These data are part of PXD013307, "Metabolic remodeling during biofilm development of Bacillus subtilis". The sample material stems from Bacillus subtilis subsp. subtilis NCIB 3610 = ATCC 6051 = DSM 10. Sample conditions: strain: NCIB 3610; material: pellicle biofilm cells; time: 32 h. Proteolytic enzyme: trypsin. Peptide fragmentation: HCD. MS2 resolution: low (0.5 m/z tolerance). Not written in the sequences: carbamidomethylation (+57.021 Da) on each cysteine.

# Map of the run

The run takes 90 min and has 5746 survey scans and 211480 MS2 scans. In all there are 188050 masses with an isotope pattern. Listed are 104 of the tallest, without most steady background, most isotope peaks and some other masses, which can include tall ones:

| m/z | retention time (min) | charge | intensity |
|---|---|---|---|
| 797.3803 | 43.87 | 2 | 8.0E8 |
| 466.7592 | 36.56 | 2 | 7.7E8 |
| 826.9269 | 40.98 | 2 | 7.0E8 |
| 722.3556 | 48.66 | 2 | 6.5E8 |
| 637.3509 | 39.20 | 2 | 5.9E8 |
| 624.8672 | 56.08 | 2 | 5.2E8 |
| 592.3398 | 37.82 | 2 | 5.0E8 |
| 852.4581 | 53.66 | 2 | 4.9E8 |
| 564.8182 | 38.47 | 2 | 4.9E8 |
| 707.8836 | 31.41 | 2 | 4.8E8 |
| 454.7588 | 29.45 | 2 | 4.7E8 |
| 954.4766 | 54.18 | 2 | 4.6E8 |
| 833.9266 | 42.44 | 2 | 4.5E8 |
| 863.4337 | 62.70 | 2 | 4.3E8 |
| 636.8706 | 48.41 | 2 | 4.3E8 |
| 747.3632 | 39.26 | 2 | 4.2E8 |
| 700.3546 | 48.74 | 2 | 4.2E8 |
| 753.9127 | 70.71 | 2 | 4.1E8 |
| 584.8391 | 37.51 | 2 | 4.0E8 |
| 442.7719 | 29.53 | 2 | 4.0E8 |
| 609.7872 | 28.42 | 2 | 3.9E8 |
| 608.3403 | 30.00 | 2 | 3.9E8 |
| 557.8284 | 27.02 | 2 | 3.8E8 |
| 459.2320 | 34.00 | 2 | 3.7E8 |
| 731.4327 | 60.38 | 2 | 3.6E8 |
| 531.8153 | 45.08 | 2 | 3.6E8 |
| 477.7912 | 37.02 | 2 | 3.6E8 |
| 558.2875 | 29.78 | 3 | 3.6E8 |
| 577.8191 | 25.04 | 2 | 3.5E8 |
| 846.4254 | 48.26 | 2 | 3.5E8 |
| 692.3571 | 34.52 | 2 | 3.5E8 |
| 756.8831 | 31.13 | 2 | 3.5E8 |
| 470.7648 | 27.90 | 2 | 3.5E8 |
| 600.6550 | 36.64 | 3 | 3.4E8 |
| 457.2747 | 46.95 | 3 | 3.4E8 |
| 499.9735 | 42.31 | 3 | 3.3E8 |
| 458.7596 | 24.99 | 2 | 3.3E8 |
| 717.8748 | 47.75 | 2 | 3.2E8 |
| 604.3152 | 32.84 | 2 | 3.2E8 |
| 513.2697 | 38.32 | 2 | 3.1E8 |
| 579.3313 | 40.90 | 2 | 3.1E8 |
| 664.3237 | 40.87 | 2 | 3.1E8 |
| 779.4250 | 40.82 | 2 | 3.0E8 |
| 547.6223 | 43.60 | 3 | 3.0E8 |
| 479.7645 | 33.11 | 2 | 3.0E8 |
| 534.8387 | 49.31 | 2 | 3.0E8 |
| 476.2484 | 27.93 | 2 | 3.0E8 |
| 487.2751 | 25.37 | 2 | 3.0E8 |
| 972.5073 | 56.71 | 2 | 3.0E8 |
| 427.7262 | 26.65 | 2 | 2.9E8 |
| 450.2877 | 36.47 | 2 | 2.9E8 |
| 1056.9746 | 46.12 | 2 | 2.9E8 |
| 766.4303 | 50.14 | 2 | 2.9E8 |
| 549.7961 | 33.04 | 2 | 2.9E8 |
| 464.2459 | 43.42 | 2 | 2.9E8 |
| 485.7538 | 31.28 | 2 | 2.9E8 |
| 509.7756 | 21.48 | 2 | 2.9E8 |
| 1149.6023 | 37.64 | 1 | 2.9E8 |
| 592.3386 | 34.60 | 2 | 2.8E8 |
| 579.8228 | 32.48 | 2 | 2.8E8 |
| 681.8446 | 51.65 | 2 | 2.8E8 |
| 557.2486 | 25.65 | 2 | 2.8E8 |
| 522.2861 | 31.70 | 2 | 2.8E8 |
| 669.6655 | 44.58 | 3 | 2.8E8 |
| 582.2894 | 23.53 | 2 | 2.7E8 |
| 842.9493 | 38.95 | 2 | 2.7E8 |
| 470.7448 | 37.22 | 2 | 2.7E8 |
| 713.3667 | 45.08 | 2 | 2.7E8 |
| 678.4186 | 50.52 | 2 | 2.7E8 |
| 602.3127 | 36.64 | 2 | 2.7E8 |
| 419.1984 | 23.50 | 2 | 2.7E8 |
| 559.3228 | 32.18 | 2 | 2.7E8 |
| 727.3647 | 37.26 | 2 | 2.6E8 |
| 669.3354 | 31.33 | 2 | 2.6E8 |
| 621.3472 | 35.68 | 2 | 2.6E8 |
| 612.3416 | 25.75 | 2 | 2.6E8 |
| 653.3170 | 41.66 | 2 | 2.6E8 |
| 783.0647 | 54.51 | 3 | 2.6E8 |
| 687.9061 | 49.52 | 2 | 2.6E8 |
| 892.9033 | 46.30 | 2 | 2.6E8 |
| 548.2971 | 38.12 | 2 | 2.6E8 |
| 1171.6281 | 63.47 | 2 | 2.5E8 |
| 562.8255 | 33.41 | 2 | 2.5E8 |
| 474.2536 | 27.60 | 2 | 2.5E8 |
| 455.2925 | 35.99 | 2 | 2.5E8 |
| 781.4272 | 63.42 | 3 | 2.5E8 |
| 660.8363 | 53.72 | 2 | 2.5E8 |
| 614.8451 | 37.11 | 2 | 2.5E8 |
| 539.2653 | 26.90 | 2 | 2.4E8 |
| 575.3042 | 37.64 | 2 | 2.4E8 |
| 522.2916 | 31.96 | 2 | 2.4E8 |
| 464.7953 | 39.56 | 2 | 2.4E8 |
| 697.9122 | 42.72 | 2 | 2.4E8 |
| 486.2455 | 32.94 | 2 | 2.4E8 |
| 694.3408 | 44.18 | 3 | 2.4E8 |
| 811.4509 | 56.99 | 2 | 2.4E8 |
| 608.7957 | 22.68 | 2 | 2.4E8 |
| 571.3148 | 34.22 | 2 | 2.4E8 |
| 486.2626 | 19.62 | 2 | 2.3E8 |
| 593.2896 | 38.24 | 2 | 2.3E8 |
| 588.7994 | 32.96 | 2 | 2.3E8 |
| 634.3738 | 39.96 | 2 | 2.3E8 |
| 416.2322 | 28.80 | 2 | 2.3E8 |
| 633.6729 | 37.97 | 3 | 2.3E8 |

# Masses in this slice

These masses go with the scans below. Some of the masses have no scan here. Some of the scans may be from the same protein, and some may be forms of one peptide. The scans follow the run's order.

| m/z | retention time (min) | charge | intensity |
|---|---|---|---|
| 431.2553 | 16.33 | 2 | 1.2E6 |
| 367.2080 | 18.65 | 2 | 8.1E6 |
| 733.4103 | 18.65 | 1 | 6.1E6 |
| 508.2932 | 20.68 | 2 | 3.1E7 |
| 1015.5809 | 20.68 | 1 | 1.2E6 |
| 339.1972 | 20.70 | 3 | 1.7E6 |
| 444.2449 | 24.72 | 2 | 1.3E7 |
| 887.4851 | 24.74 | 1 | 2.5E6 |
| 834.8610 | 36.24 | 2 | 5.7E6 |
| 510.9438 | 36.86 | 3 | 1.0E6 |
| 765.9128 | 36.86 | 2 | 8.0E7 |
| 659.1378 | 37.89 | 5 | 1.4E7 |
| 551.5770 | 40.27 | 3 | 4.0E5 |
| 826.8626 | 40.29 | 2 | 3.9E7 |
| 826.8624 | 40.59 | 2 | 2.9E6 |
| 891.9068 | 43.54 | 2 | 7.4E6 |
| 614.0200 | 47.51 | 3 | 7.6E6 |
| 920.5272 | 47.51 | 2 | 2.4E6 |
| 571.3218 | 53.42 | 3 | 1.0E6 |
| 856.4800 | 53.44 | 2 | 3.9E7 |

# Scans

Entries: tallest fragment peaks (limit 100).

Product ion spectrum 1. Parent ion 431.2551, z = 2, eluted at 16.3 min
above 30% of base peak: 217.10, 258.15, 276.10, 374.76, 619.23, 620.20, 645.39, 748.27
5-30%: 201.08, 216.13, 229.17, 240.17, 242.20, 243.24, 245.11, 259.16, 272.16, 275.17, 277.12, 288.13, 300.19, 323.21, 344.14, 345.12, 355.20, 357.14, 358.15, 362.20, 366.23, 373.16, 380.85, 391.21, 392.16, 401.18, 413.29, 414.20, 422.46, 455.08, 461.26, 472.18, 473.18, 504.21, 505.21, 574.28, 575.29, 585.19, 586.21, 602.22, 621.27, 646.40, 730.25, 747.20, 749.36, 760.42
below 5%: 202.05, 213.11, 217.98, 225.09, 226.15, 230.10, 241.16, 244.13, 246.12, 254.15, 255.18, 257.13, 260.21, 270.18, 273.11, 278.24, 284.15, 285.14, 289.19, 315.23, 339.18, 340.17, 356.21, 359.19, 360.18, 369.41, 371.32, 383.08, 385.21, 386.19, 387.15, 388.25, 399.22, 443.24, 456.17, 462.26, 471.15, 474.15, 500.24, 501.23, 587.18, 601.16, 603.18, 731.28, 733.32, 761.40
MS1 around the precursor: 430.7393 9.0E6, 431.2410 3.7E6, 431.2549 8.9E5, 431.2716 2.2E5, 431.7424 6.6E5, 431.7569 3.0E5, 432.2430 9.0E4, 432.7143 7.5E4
Assignments: 275.17 -> y2 +KK, 362.20 -> y3 +S, 461.26 -> y4 +V, 574.28 -> y5 +L, 645.39 -> y6 +A, 760.42 -> y7 +D, 217.10 -> b2 +TD, 288.13 -> b3 +A, 401.18 -> b4 +L, 500.24 -> b5 +V, 257.13 -> y2-18, 258.15 -> y2-17, 443.24 -> y4-18, 422.46 -> prec-18(2+), 462.26 -> y4 iso1, 575.29 -> y5 iso1, 646.40 -> y6 iso1, 761.40 -> y7 iso1
Top hit: TDALVSKK
Match probability: 0.99
Not ruled out: none found
Source protein: Putative ABC transporter substrate-binding lipoprotein YvgL (yvgL, O32208)

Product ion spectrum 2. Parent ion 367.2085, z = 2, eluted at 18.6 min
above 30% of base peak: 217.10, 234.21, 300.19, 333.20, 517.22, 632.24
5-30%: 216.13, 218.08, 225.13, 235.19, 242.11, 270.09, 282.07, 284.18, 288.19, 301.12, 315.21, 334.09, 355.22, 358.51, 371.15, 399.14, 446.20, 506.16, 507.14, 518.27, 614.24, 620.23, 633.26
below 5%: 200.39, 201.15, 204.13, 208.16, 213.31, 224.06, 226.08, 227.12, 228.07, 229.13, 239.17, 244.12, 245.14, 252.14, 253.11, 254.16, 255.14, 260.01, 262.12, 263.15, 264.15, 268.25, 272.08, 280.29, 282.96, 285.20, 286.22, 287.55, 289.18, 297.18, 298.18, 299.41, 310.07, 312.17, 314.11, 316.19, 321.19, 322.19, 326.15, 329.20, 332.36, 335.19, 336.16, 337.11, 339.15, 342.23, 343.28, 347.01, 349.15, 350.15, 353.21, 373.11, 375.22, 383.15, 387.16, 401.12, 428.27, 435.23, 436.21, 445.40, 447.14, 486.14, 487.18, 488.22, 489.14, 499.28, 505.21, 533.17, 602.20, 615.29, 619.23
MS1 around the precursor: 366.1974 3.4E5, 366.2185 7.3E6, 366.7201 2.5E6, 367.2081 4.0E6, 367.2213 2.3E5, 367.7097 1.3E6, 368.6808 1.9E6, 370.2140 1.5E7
Relative to scan 1, the neutral mass is about 128.09 Da lighter. Shared peaks include scan 1's b2, b3 and b4. Shifted by that mass: that scan's y3 to 234.21 (y2 here), y4 to 333.20 (y3 here), y5 to 446.20 (y4 here), y6 to 517.22 (y5 here), y7 to 632.24 (y6 here).
Assignments: 234.21 -> y2 +SK, 333.20 -> y3 +V, 446.20 -> y4 +L, 517.22 -> y5 +A, 632.24 -> y6 +D, 217.10 -> b2 +TD, 288.19 -> b3 +A, 401.12 -> b4 +L, 216.13 -> y2-18, 270.09 -> b3-18, 383.15 -> b4-18, 447.14 -> y4 iso1, 518.27 -> y5 iso1, 633.26 -> y6 iso1
Top hit: TDALVSK
Match probability: 0.99
Not ruled out: none found
Source protein: Putative ABC transporter substrate-binding lipoprotein YvgL (yvgL, O32208)

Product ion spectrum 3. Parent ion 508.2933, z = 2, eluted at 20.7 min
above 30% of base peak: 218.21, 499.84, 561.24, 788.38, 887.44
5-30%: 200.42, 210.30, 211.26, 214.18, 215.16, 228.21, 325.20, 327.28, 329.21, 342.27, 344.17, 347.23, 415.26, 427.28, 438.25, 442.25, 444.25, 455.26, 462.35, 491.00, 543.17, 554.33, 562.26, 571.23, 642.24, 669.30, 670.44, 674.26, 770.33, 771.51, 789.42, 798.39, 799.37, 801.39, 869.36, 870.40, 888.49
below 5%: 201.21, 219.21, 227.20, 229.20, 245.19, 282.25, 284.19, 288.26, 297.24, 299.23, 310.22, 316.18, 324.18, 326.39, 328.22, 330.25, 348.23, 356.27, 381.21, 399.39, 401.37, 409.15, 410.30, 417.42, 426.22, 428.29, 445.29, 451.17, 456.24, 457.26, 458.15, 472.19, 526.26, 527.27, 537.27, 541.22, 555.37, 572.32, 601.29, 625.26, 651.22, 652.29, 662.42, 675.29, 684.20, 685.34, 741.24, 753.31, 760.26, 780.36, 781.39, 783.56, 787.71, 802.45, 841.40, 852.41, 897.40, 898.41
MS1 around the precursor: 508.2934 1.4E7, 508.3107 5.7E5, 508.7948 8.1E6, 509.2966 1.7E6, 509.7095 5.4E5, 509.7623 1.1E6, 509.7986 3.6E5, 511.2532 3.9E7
Assignments: 218.21 -> y2 +AK, 347.23 -> y3 +E, 462.35 -> y4 +D, 561.24 -> y5 +V, 674.26 -> y6 +I, 788.38 -> y7 +N, 887.44 -> y8 +V, 228.21 -> b2 +KV, 342.27 -> b3 +N, 455.26 -> b4 +I, 554.33 -> b5 +V, 669.30 -> b6 +D, 798.39 -> b7 +E, 869.36 -> b8 +A, 324.18 -> b3-18, 325.20 -> b3-17, 438.25 -> b4-17, 537.27 -> b5-17, 652.29 -> b6-17, 781.39 -> b7-17, 852.41 -> b8-17, 456.24 -> b4 iso1, 555.37 -> b5 iso1, 562.26 -> y5 iso1, 670.44 -> b6 iso1, 675.29 -> y6 iso1, 789.42 -> y7 iso1, 799.37 -> b7 iso1, 888.49 -> y8 iso1
Top hit: KVNIVDEAK
Match probability: 0.99
Not ruled out: none found
Source protein: Putative ABC transporter substrate-binding lipoprotein YvgL (yvgL, O32208)

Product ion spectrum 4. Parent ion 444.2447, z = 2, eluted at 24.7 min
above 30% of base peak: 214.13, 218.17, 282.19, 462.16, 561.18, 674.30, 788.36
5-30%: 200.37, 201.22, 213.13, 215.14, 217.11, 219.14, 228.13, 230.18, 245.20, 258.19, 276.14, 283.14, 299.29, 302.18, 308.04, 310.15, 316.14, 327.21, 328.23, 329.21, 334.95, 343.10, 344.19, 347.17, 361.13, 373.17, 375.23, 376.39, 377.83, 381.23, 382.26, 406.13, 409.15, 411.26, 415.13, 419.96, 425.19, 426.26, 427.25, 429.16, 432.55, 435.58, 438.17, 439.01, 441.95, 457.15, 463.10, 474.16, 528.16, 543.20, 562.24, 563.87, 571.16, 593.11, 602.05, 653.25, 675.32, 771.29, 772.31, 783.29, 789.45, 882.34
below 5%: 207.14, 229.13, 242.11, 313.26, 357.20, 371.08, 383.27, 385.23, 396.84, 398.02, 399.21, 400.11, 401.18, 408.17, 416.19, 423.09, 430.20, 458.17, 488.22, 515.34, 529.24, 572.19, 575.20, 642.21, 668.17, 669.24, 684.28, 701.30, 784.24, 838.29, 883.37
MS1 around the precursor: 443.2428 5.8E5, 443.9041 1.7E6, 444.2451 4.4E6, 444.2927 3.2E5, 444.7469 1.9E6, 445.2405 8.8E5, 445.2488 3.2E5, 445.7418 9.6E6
Against scan 3, the neutral mass is about 128.10 Da lighter. Recurring here: scan 3's y2, y3, y4, y5, y6 and y7. Shifted by that mass: scan 3's b3 to 214.13 (b2 here), b4 to 327.21 (b3 here), b5 to 426.26 (b4 here).
Assignments: 218.17 -> y2 +AK, 347.17 -> y3 +E, 462.16 -> y4 +D, 561.18 -> y5 +V, 674.30 -> y6 +I, 788.36 -> y7 +N, 214.13 -> b2 +VN, 327.21 -> b3 +I, 426.26 -> b4 +V, 329.21 -> y3-18, 310.15 -> b3-17, 408.17 -> b4-18, 409.15 -> b4-17, 653.25 -> b6-17, 299.29 -> a3, 463.10 -> y4 iso1, 562.24 -> y5 iso1, 675.32 -> y6 iso1, 789.45 -> y7 iso1
Top hit: VNIVDEAK
Match probability: 0.99
Not ruled out: none found
Source protein: Putative ABC transporter substrate-binding lipoprotein YvgL (yvgL, O32208)

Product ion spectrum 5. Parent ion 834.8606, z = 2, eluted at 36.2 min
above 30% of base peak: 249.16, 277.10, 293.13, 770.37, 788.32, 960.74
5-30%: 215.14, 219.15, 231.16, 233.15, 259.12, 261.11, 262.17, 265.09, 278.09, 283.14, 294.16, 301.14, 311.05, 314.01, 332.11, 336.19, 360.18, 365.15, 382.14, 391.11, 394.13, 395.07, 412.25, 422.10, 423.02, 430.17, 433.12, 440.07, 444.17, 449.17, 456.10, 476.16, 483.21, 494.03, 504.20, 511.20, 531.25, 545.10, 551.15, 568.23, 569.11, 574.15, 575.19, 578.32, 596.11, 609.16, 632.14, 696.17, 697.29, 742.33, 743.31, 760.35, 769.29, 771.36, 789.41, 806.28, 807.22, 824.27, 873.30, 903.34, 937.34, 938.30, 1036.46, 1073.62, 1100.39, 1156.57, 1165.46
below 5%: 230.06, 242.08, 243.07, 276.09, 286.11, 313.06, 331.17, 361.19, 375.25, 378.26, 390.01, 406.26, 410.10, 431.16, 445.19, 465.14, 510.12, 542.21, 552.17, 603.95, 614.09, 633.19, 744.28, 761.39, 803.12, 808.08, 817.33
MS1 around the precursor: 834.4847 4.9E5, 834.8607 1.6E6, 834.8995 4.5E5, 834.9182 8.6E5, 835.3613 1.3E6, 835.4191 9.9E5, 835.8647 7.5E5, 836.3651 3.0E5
Assignments: 365.15 -> y3 +AM(+15.99)K, 494.03 -> y4 +E, 609.16 -> y5 +D, 696.17 -> y6 +S, 824.27 -> y7 +Q, 937.34 -> y8 +L, 1100.39 -> y9 +Y, 770.37 -> y12(2+) +FYE, 277.10 -> b2 +EF, 440.07 -> b3 +Y, 569.11 -> b4 +E, 276.09 -> y2-18, 476.16 -> y4-18, 806.28 -> y7-18, 807.22 -> y7-17, 259.12 -> b2-18, 422.10 -> b3-18, 551.15 -> b4-18, 249.16 -> a2, 817.33 -> a6, 423.02 -> b3-18 iso1, 552.17 -> b4-18 iso1, 697.29 -> y6 iso1, 808.08 -> y7-17 iso1, 938.30 -> y8 iso1
Top hit: EFYEYLQSDEAM(+15.99)K
Match probability: 0.99
Not ruled out: none found
Source protein: Putative ABC transporter substrate-binding lipoprotein YvgL (yvgL, O32208)

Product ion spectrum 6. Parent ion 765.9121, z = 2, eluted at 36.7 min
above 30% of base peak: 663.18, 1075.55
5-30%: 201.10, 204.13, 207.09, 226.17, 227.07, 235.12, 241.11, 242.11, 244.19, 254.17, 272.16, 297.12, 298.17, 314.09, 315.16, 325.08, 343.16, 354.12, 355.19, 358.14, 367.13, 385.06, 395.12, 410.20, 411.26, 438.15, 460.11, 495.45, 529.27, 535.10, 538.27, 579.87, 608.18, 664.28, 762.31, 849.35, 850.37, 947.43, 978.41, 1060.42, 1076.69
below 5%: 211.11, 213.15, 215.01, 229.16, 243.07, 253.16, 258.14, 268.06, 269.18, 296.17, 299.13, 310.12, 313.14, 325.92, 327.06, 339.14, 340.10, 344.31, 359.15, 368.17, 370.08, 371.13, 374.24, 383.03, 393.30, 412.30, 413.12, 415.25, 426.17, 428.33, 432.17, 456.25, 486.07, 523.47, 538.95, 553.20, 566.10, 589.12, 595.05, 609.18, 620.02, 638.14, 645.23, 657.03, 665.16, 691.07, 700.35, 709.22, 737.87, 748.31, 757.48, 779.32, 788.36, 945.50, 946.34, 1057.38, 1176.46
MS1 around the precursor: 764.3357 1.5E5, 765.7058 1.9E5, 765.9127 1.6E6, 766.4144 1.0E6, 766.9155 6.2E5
Assignments: 204.13 -> y2 +GK, 367.13 -> y3 +Y, 438.15 -> y4 +A, 663.18 -> y7 +PAG, 762.31 -> y8 +V, 849.35 -> y9 +S, 978.41 -> y10 +E, 1075.55 -> y11 +P, 538.27 -> y11(2+), 1176.46 -> y12 +T, 298.17 -> b3 +IAL, 355.19 -> b4 +G, 456.25 -> b5 +T, 553.20 -> b6 +P, 579.87 -> y12-18(2+), 947.43 -> b10-18, 428.33 -> a5, 368.17 -> y3 iso1, 1076.69 -> y11 iso1
Top hit: IALGTPESVPAGAYGK
Match probability: 0.98
Not ruled out: none found
Source protein: Putative ABC transporter substrate-binding lipoprotein YvgL (yvgL, O32208)

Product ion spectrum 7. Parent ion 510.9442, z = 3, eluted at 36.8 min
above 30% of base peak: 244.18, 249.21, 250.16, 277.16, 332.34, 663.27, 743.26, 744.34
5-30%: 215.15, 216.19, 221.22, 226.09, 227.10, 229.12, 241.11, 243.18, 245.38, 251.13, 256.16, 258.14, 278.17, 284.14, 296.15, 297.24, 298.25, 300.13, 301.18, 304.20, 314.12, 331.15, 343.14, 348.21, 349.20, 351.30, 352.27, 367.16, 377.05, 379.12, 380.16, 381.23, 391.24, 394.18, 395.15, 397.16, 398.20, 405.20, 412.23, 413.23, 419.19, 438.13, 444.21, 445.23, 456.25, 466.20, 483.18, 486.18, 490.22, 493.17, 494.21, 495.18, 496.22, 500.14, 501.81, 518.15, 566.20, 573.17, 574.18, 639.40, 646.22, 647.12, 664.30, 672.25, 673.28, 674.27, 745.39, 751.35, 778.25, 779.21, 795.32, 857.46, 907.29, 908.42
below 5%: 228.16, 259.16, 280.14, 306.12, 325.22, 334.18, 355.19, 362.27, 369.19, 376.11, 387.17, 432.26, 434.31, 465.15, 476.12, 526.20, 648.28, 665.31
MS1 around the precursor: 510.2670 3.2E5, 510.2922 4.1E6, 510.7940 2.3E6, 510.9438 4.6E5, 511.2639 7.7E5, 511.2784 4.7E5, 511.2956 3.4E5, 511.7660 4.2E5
The same neutral mass as scan 6, at another charge and at about the same time. The peaks in common include scan 6's b4, b5, y3 and y7.
Assignments: 367.16 -> y3 +YGK, 566.20 -> y6 +AGA, 663.27 -> y7 +P, 332.34 -> y7(2+), 355.19 -> b4, 456.25 -> b5 +T, 277.16 -> b6(2+) +P, 483.18 -> b10(2+)
Top hit: IALGTPESVPAGAYGK
Match probability: 0.90
Not ruled out: none found
Source protein: Putative ABC transporter substrate-binding lipoprotein YvgL (yvgL, O32208)

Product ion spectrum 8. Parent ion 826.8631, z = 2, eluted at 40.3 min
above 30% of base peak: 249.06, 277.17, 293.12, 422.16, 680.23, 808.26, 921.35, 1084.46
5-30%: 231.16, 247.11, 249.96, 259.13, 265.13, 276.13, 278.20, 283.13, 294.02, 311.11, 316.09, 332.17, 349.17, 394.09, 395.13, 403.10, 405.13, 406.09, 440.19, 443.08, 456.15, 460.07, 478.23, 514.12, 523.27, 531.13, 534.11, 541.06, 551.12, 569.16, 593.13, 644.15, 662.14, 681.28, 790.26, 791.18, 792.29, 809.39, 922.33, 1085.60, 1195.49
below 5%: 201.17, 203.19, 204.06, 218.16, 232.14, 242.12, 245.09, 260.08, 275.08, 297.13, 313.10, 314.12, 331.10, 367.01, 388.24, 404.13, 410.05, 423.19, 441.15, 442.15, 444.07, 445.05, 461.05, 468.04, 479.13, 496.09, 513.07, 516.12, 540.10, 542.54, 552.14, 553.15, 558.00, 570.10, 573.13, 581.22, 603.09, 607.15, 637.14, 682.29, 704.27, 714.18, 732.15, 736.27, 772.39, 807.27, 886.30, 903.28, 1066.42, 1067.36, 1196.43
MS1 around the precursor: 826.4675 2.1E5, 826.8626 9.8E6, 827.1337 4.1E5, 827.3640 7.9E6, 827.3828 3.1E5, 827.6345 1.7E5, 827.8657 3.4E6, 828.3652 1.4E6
Compared with scan 5, this peptide measures about 15.99 Da lighter. Shared peaks include scan 5's b2, b3 and b4. Shifted by that mass: scan 5's y3 to 349.17, y4 to 478.23, y5 to 593.13, y6 to 680.23, y7 to 808.26.
Assignments: 349.17 -> y3 +AMK, 478.23 -> y4 +E, 593.13 -> y5 +D, 680.23 -> y6 +S, 808.26 -> y7 +Q, 921.35 -> y8 +L, 1084.46 -> y9 +Y, 277.17 -> b2 +EF, 440.19 -> b3 +Y, 569.16 -> b4 +E, 732.15 -> b5 +Y, 331.10 -> y3-18, 332.17 -> y3-17, 790.26 -> y7-18, 1066.42 -> y9-18, 1195.49 -> y10-18, 259.13 -> b2-18, 422.16 -> b3-18, 551.12 -> b4-18, 714.18 -> b5-18, 249.06 -> a2, 704.27 -> a5, 423.19 -> b3-18 iso1, 441.15 -> b3 iso1, 479.13 -> y4 iso1, 552.14 -> b4-18 iso1, 570.10 -> b4 iso1, 681.28 -> y6 iso1, 809.39 -> y7 iso1, 922.33 -> y8 iso1, 1085.60 -> y9 iso1
Top hit: EFYEYLQSDEAMK
Match probability: 0.99
Not ruled out: none found
Source protein: Putative ABC transporter substrate-binding lipoprotein YvgL (yvgL, O32208)

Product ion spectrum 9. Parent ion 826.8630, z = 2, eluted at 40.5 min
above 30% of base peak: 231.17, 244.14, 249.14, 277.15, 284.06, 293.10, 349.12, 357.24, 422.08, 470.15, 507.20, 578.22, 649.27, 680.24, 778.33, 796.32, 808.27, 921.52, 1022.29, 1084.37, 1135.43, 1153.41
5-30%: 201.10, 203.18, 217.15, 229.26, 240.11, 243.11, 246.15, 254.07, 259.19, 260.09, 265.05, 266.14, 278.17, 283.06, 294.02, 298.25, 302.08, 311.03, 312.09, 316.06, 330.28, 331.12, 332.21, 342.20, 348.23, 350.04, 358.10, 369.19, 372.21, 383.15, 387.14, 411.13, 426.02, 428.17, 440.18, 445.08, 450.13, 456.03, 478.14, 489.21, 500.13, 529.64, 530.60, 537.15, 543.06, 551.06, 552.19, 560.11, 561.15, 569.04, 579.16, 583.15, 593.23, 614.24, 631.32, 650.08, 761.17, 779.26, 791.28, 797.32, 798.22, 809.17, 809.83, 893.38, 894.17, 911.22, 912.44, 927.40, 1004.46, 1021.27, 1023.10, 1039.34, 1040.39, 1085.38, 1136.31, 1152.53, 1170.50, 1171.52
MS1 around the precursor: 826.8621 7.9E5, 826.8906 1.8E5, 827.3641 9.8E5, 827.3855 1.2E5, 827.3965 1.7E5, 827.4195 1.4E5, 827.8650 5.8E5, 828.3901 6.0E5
Same precursor as scan 8 and at about the same time. Recurring here: scan 8's b4, y3, y4, y5, y6, y7, y8 and y9.
Assignments: 349.12 -> y3 +AMK, 478.14 -> y4 +E, 593.23 -> y5 +D, 680.24 -> y6 +S, 808.27 -> y7 +Q, 921.52 -> y8 +L, 1084.37 -> y9 +Y, 277.15 -> b2 +EF, 440.18 -> b3 +Y, 569.04 -> b4 +E, 259.19 -> b2-18, 422.08 -> b3-18, 551.06 -> b4-18, 249.14 -> a2, 350.04 -> y3 iso1, 809.17 -> y7 iso1, 1085.38 -> y9 iso1
Top hit: EFYEYLQSDEAMK
Match probability: 0.99
Not ruled out: none found
Source protein: Putative ABC transporter substrate-binding lipoprotein YvgL (yvgL, O32208)

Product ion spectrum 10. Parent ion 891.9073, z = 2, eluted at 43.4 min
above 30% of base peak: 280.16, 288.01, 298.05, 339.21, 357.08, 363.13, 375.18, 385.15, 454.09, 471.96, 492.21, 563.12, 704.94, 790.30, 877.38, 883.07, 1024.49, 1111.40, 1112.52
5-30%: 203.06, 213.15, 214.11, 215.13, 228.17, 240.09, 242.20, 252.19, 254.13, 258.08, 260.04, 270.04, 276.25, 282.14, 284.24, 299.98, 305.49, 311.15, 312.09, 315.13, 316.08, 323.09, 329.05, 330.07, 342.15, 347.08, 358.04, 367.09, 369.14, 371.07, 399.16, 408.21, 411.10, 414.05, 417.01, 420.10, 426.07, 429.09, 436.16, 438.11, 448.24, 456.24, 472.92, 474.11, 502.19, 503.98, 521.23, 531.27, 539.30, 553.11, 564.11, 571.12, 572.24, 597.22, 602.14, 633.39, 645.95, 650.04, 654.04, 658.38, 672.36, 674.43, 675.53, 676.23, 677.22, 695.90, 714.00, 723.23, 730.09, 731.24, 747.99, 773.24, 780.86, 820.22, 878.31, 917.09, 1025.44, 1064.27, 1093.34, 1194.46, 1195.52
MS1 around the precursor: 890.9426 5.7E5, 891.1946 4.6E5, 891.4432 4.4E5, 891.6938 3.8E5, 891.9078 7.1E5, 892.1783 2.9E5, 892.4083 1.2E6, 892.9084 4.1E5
Assignments: 363.13 -> y3 +SEK, 492.21 -> y4 +E, 563.12 -> y5 +A, 676.23 -> y6 +L, 790.30 -> y7 +N, 877.38 -> y8 +S, 1024.49 -> y9 +F, 1111.40 -> y10 +S, 704.94 -> y13(2+) +PVT, 288.01 -> b3 +N(+0.98)GD, 375.18 -> b4 +S, 471.96 -> b5 +P, 571.12 -> b6 +V, 672.36 -> b7 +T, 258.08 -> y2-18, 474.11 -> y4-18, 1194.46 -> y11-18, 1195.52 -> y11-17, 270.04 -> b3-18, 357.08 -> b4-18, 454.09 -> b5-18, 553.11 -> b6-18, 260.04 -> a3, 347.08 -> a4, 883.07 -> prec-18(2+), 472.92 -> b5 iso1, 564.11 -> y5 iso1, 677.22 -> y6 iso1, 878.31 -> y8 iso1, 1025.44 -> y9 iso1, 1112.52 -> y10 iso1
Top hit: N(+0.98)GDSPVTSFSNLAESEK
Match probability: 0.98
Not ruled out: none found
Source protein: Putative ABC transporter substrate-binding lipoprotein YvgL (yvgL, O32208)

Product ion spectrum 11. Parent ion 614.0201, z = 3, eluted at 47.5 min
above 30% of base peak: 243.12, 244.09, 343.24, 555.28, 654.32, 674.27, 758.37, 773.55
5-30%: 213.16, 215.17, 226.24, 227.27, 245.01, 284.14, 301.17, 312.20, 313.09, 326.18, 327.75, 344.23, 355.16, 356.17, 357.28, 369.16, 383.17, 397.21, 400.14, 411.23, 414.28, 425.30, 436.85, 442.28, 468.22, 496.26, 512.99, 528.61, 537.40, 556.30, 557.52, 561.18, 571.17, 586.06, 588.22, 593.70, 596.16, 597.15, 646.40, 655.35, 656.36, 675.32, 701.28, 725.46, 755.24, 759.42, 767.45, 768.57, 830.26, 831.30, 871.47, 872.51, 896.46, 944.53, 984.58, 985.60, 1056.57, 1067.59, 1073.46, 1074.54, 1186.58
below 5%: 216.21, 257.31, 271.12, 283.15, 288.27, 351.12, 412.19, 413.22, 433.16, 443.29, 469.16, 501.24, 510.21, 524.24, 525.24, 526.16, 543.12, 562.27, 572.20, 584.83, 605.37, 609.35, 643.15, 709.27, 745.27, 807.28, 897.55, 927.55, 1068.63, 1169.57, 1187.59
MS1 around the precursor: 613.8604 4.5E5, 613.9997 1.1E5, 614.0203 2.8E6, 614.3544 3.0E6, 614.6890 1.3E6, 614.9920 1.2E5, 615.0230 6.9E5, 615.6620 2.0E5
Assignments: 343.24 -> y3 +VPK, 442.28 -> y4 +V, 555.28 -> y5 +L, 654.32 -> y6 +V, 327.75 -> y6(2+), 767.45 -> y7 +I, 896.46 -> y8 +E, 1067.59 -> y10 +GN, 561.18 -> b5, 674.27 -> b6 +L, 830.26 -> b8 +VG, 944.53 -> b9 +N, 1073.46 -> b10 +E, 1186.58 -> b11 +I, 593.70 -> b11(2+), 326.18 -> y3-17, 425.30 -> y4-17, 244.09 -> y2 or b2, 537.40 -> b10(2+) or y5-18, 443.29 -> y4 iso1, 556.30 -> y5 iso1, 562.27 -> b5 iso1, 655.35 -> y6 iso1, 675.32 -> b6 iso1, 768.57 -> y7 iso1, 831.30 -> b8 iso1, 897.55 -> y8 iso1, 1068.63 -> y10 iso1, 1074.54 -> b10 iso1, 1187.59 -> b11 iso1
Top hit: KDSTELVGNEIVLVVPK
Match probability: 0.99
Not ruled out: none found
Source protein: Putative ABC transporter substrate-binding lipoprotein YvgL (yvgL, O32208)

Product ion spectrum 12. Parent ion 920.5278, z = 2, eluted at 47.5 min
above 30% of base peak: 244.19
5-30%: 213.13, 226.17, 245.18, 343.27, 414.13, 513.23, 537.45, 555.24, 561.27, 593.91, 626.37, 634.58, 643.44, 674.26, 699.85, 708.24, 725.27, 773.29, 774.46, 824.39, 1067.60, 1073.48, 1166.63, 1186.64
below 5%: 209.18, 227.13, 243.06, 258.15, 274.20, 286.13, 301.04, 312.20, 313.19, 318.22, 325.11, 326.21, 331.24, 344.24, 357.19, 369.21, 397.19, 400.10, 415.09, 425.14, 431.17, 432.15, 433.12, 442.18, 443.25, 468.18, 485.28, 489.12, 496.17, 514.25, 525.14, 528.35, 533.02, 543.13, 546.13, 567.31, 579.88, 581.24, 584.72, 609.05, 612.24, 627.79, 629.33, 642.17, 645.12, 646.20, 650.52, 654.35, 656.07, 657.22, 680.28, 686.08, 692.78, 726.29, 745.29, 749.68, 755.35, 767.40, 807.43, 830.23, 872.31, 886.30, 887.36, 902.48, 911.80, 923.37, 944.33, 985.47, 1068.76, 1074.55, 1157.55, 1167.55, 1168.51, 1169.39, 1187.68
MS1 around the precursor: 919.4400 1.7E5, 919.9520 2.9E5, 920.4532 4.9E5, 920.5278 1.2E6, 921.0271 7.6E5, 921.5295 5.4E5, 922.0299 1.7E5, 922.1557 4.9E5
Same neutral mass as scan 11, at another charge and at about the same time. Shared peaks include that scan's b11, b11(2+), y3, y4, y5, y6, y7 and y10.
Assignments: 343.27 -> y3 +VPK, 442.18 -> y4 +V, 555.24 -> y5 +L, 654.35 -> y6 +V, 767.40 -> y7 +I, 1067.60 -> y10 +GNE, 1166.63 -> y11 +V, 331.24 -> b3 +KDS, 561.27 -> b5 +TE, 674.26 -> b6 +L, 773.29 -> b7 +V, 944.33 -> b9 +GN, 1073.48 -> b10 +E, 1186.64 -> b11 +I, 593.91 -> b11(2+), 643.44 -> b12(2+) +V, 699.85 -> b13(2+) +L, 414.13 -> b4-18, 543.13 -> b5-18, 745.29 -> a7, 226.17 -> b2-18 or y2-18, 244.19 -> y2 or b2, 537.45 -> b10(2+) or y5-18, 774.46 -> b7 iso1, 1068.76 -> y10 iso1, 1074.55 -> b10 iso1, 1167.55 -> y11 iso1, 1187.68 -> b11 iso1
Top hit: KDSTELVGNEIVLVVPK
Match probability: 0.99
Not ruled out: none found
Source protein: Putative ABC transporter substrate-binding lipoprotein YvgL (yvgL, O32208)

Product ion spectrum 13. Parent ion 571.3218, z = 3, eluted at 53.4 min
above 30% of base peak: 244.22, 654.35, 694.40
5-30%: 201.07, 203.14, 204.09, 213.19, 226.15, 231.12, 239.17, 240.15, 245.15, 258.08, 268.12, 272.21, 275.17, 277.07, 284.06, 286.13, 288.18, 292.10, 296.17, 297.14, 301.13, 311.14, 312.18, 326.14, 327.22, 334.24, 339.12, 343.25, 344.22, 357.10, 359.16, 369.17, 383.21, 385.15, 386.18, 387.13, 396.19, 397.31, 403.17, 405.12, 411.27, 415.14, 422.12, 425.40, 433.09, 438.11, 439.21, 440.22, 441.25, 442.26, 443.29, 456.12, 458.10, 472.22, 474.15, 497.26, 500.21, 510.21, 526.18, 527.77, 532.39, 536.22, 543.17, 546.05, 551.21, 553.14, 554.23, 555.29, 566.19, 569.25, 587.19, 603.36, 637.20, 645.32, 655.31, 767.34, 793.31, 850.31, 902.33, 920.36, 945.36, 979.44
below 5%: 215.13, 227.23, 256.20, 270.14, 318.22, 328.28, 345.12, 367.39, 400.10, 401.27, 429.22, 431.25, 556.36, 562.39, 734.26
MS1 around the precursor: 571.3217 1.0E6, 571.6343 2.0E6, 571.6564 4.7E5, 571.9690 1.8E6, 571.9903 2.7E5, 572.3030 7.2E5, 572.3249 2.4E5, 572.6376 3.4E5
Against scan 11, the neutral mass is about 128.09 Da lighter. The peaks in common include that scan's y3, y4, y5, y6 and y7. Moved by the same mass: scan 11's b5 to 433.09 (b4 here), b6 to 546.05 (b5 here), b10 to 945.36 (b9 here).
Assignments: 244.22 -> y2 +PK, 343.25 -> y3 +V, 442.26 -> y4 +V, 555.29 -> y5 +L, 654.35 -> y6 +V, 767.34 -> y7 +I, 203.14 -> b2 +DS, 433.09 -> b4 +TE, 546.05 -> b5 +L, 645.32 -> b6 +V, 945.36 -> b9 +GNE, 226.15 -> y2-18, 326.14 -> y3-17, 286.13 -> b3-18, 415.14 -> b4-18, 443.29 -> y4 iso1, 556.36 -> y5 iso1, 655.31 -> y6 iso1
Top hit: DSTELVGNEIVLVVPK
Match probability: 0.99
Not ruled out: none found
Source protein: Putative ABC transporter substrate-binding lipoprotein YvgL (yvgL, O32208)

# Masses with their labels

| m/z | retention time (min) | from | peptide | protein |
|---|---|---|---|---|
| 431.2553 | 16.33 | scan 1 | TDALVSKK | yvgL |
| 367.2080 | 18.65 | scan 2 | TDALVSK | yvgL |
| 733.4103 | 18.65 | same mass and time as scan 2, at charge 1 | TDALVSK | yvgL |
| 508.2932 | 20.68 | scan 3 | KVNIVDEAK | yvgL |
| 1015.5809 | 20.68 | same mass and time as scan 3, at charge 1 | KVNIVDEAK | yvgL |
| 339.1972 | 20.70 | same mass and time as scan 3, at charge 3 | KVNIVDEAK | yvgL |
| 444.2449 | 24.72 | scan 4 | VNIVDEAK | yvgL |
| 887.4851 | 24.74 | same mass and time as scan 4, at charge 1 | VNIVDEAK | yvgL |
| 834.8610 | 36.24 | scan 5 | EFYEYLQSDEAM(+15.99)K | yvgL |
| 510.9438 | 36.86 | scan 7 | IALGTPESVPAGAYGK | yvgL |
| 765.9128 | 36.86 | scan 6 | IALGTPESVPAGAYGK | yvgL |
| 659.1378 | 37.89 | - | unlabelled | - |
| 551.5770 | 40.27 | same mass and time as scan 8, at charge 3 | EFYEYLQSDEAMK | yvgL |
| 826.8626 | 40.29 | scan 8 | EFYEYLQSDEAMK | yvgL |
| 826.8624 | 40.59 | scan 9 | EFYEYLQSDEAMK | yvgL |
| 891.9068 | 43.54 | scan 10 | N(+0.98)GDSPVTSFSNLAESEK | yvgL |
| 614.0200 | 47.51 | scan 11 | KDSTELVGNEIVLVVPK | yvgL |
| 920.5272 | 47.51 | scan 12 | KDSTELVGNEIVLVVPK | yvgL |
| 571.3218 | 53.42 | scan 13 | DSTELVGNEIVLVVPK | yvgL |
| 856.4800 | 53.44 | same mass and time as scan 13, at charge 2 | DSTELVGNEIVLVVPK | yvgL |

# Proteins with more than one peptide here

- Scans 1, 2, 3, 4, 5, 6, 7, 8, 9, 10, 11, 12 and 13: 9 peptides of Putative ABC transporter substrate-binding lipoprotein YvgL (yvgL, O32208). These scans cover residues 107-156, 198-213 and 238-250 of its 260 residues.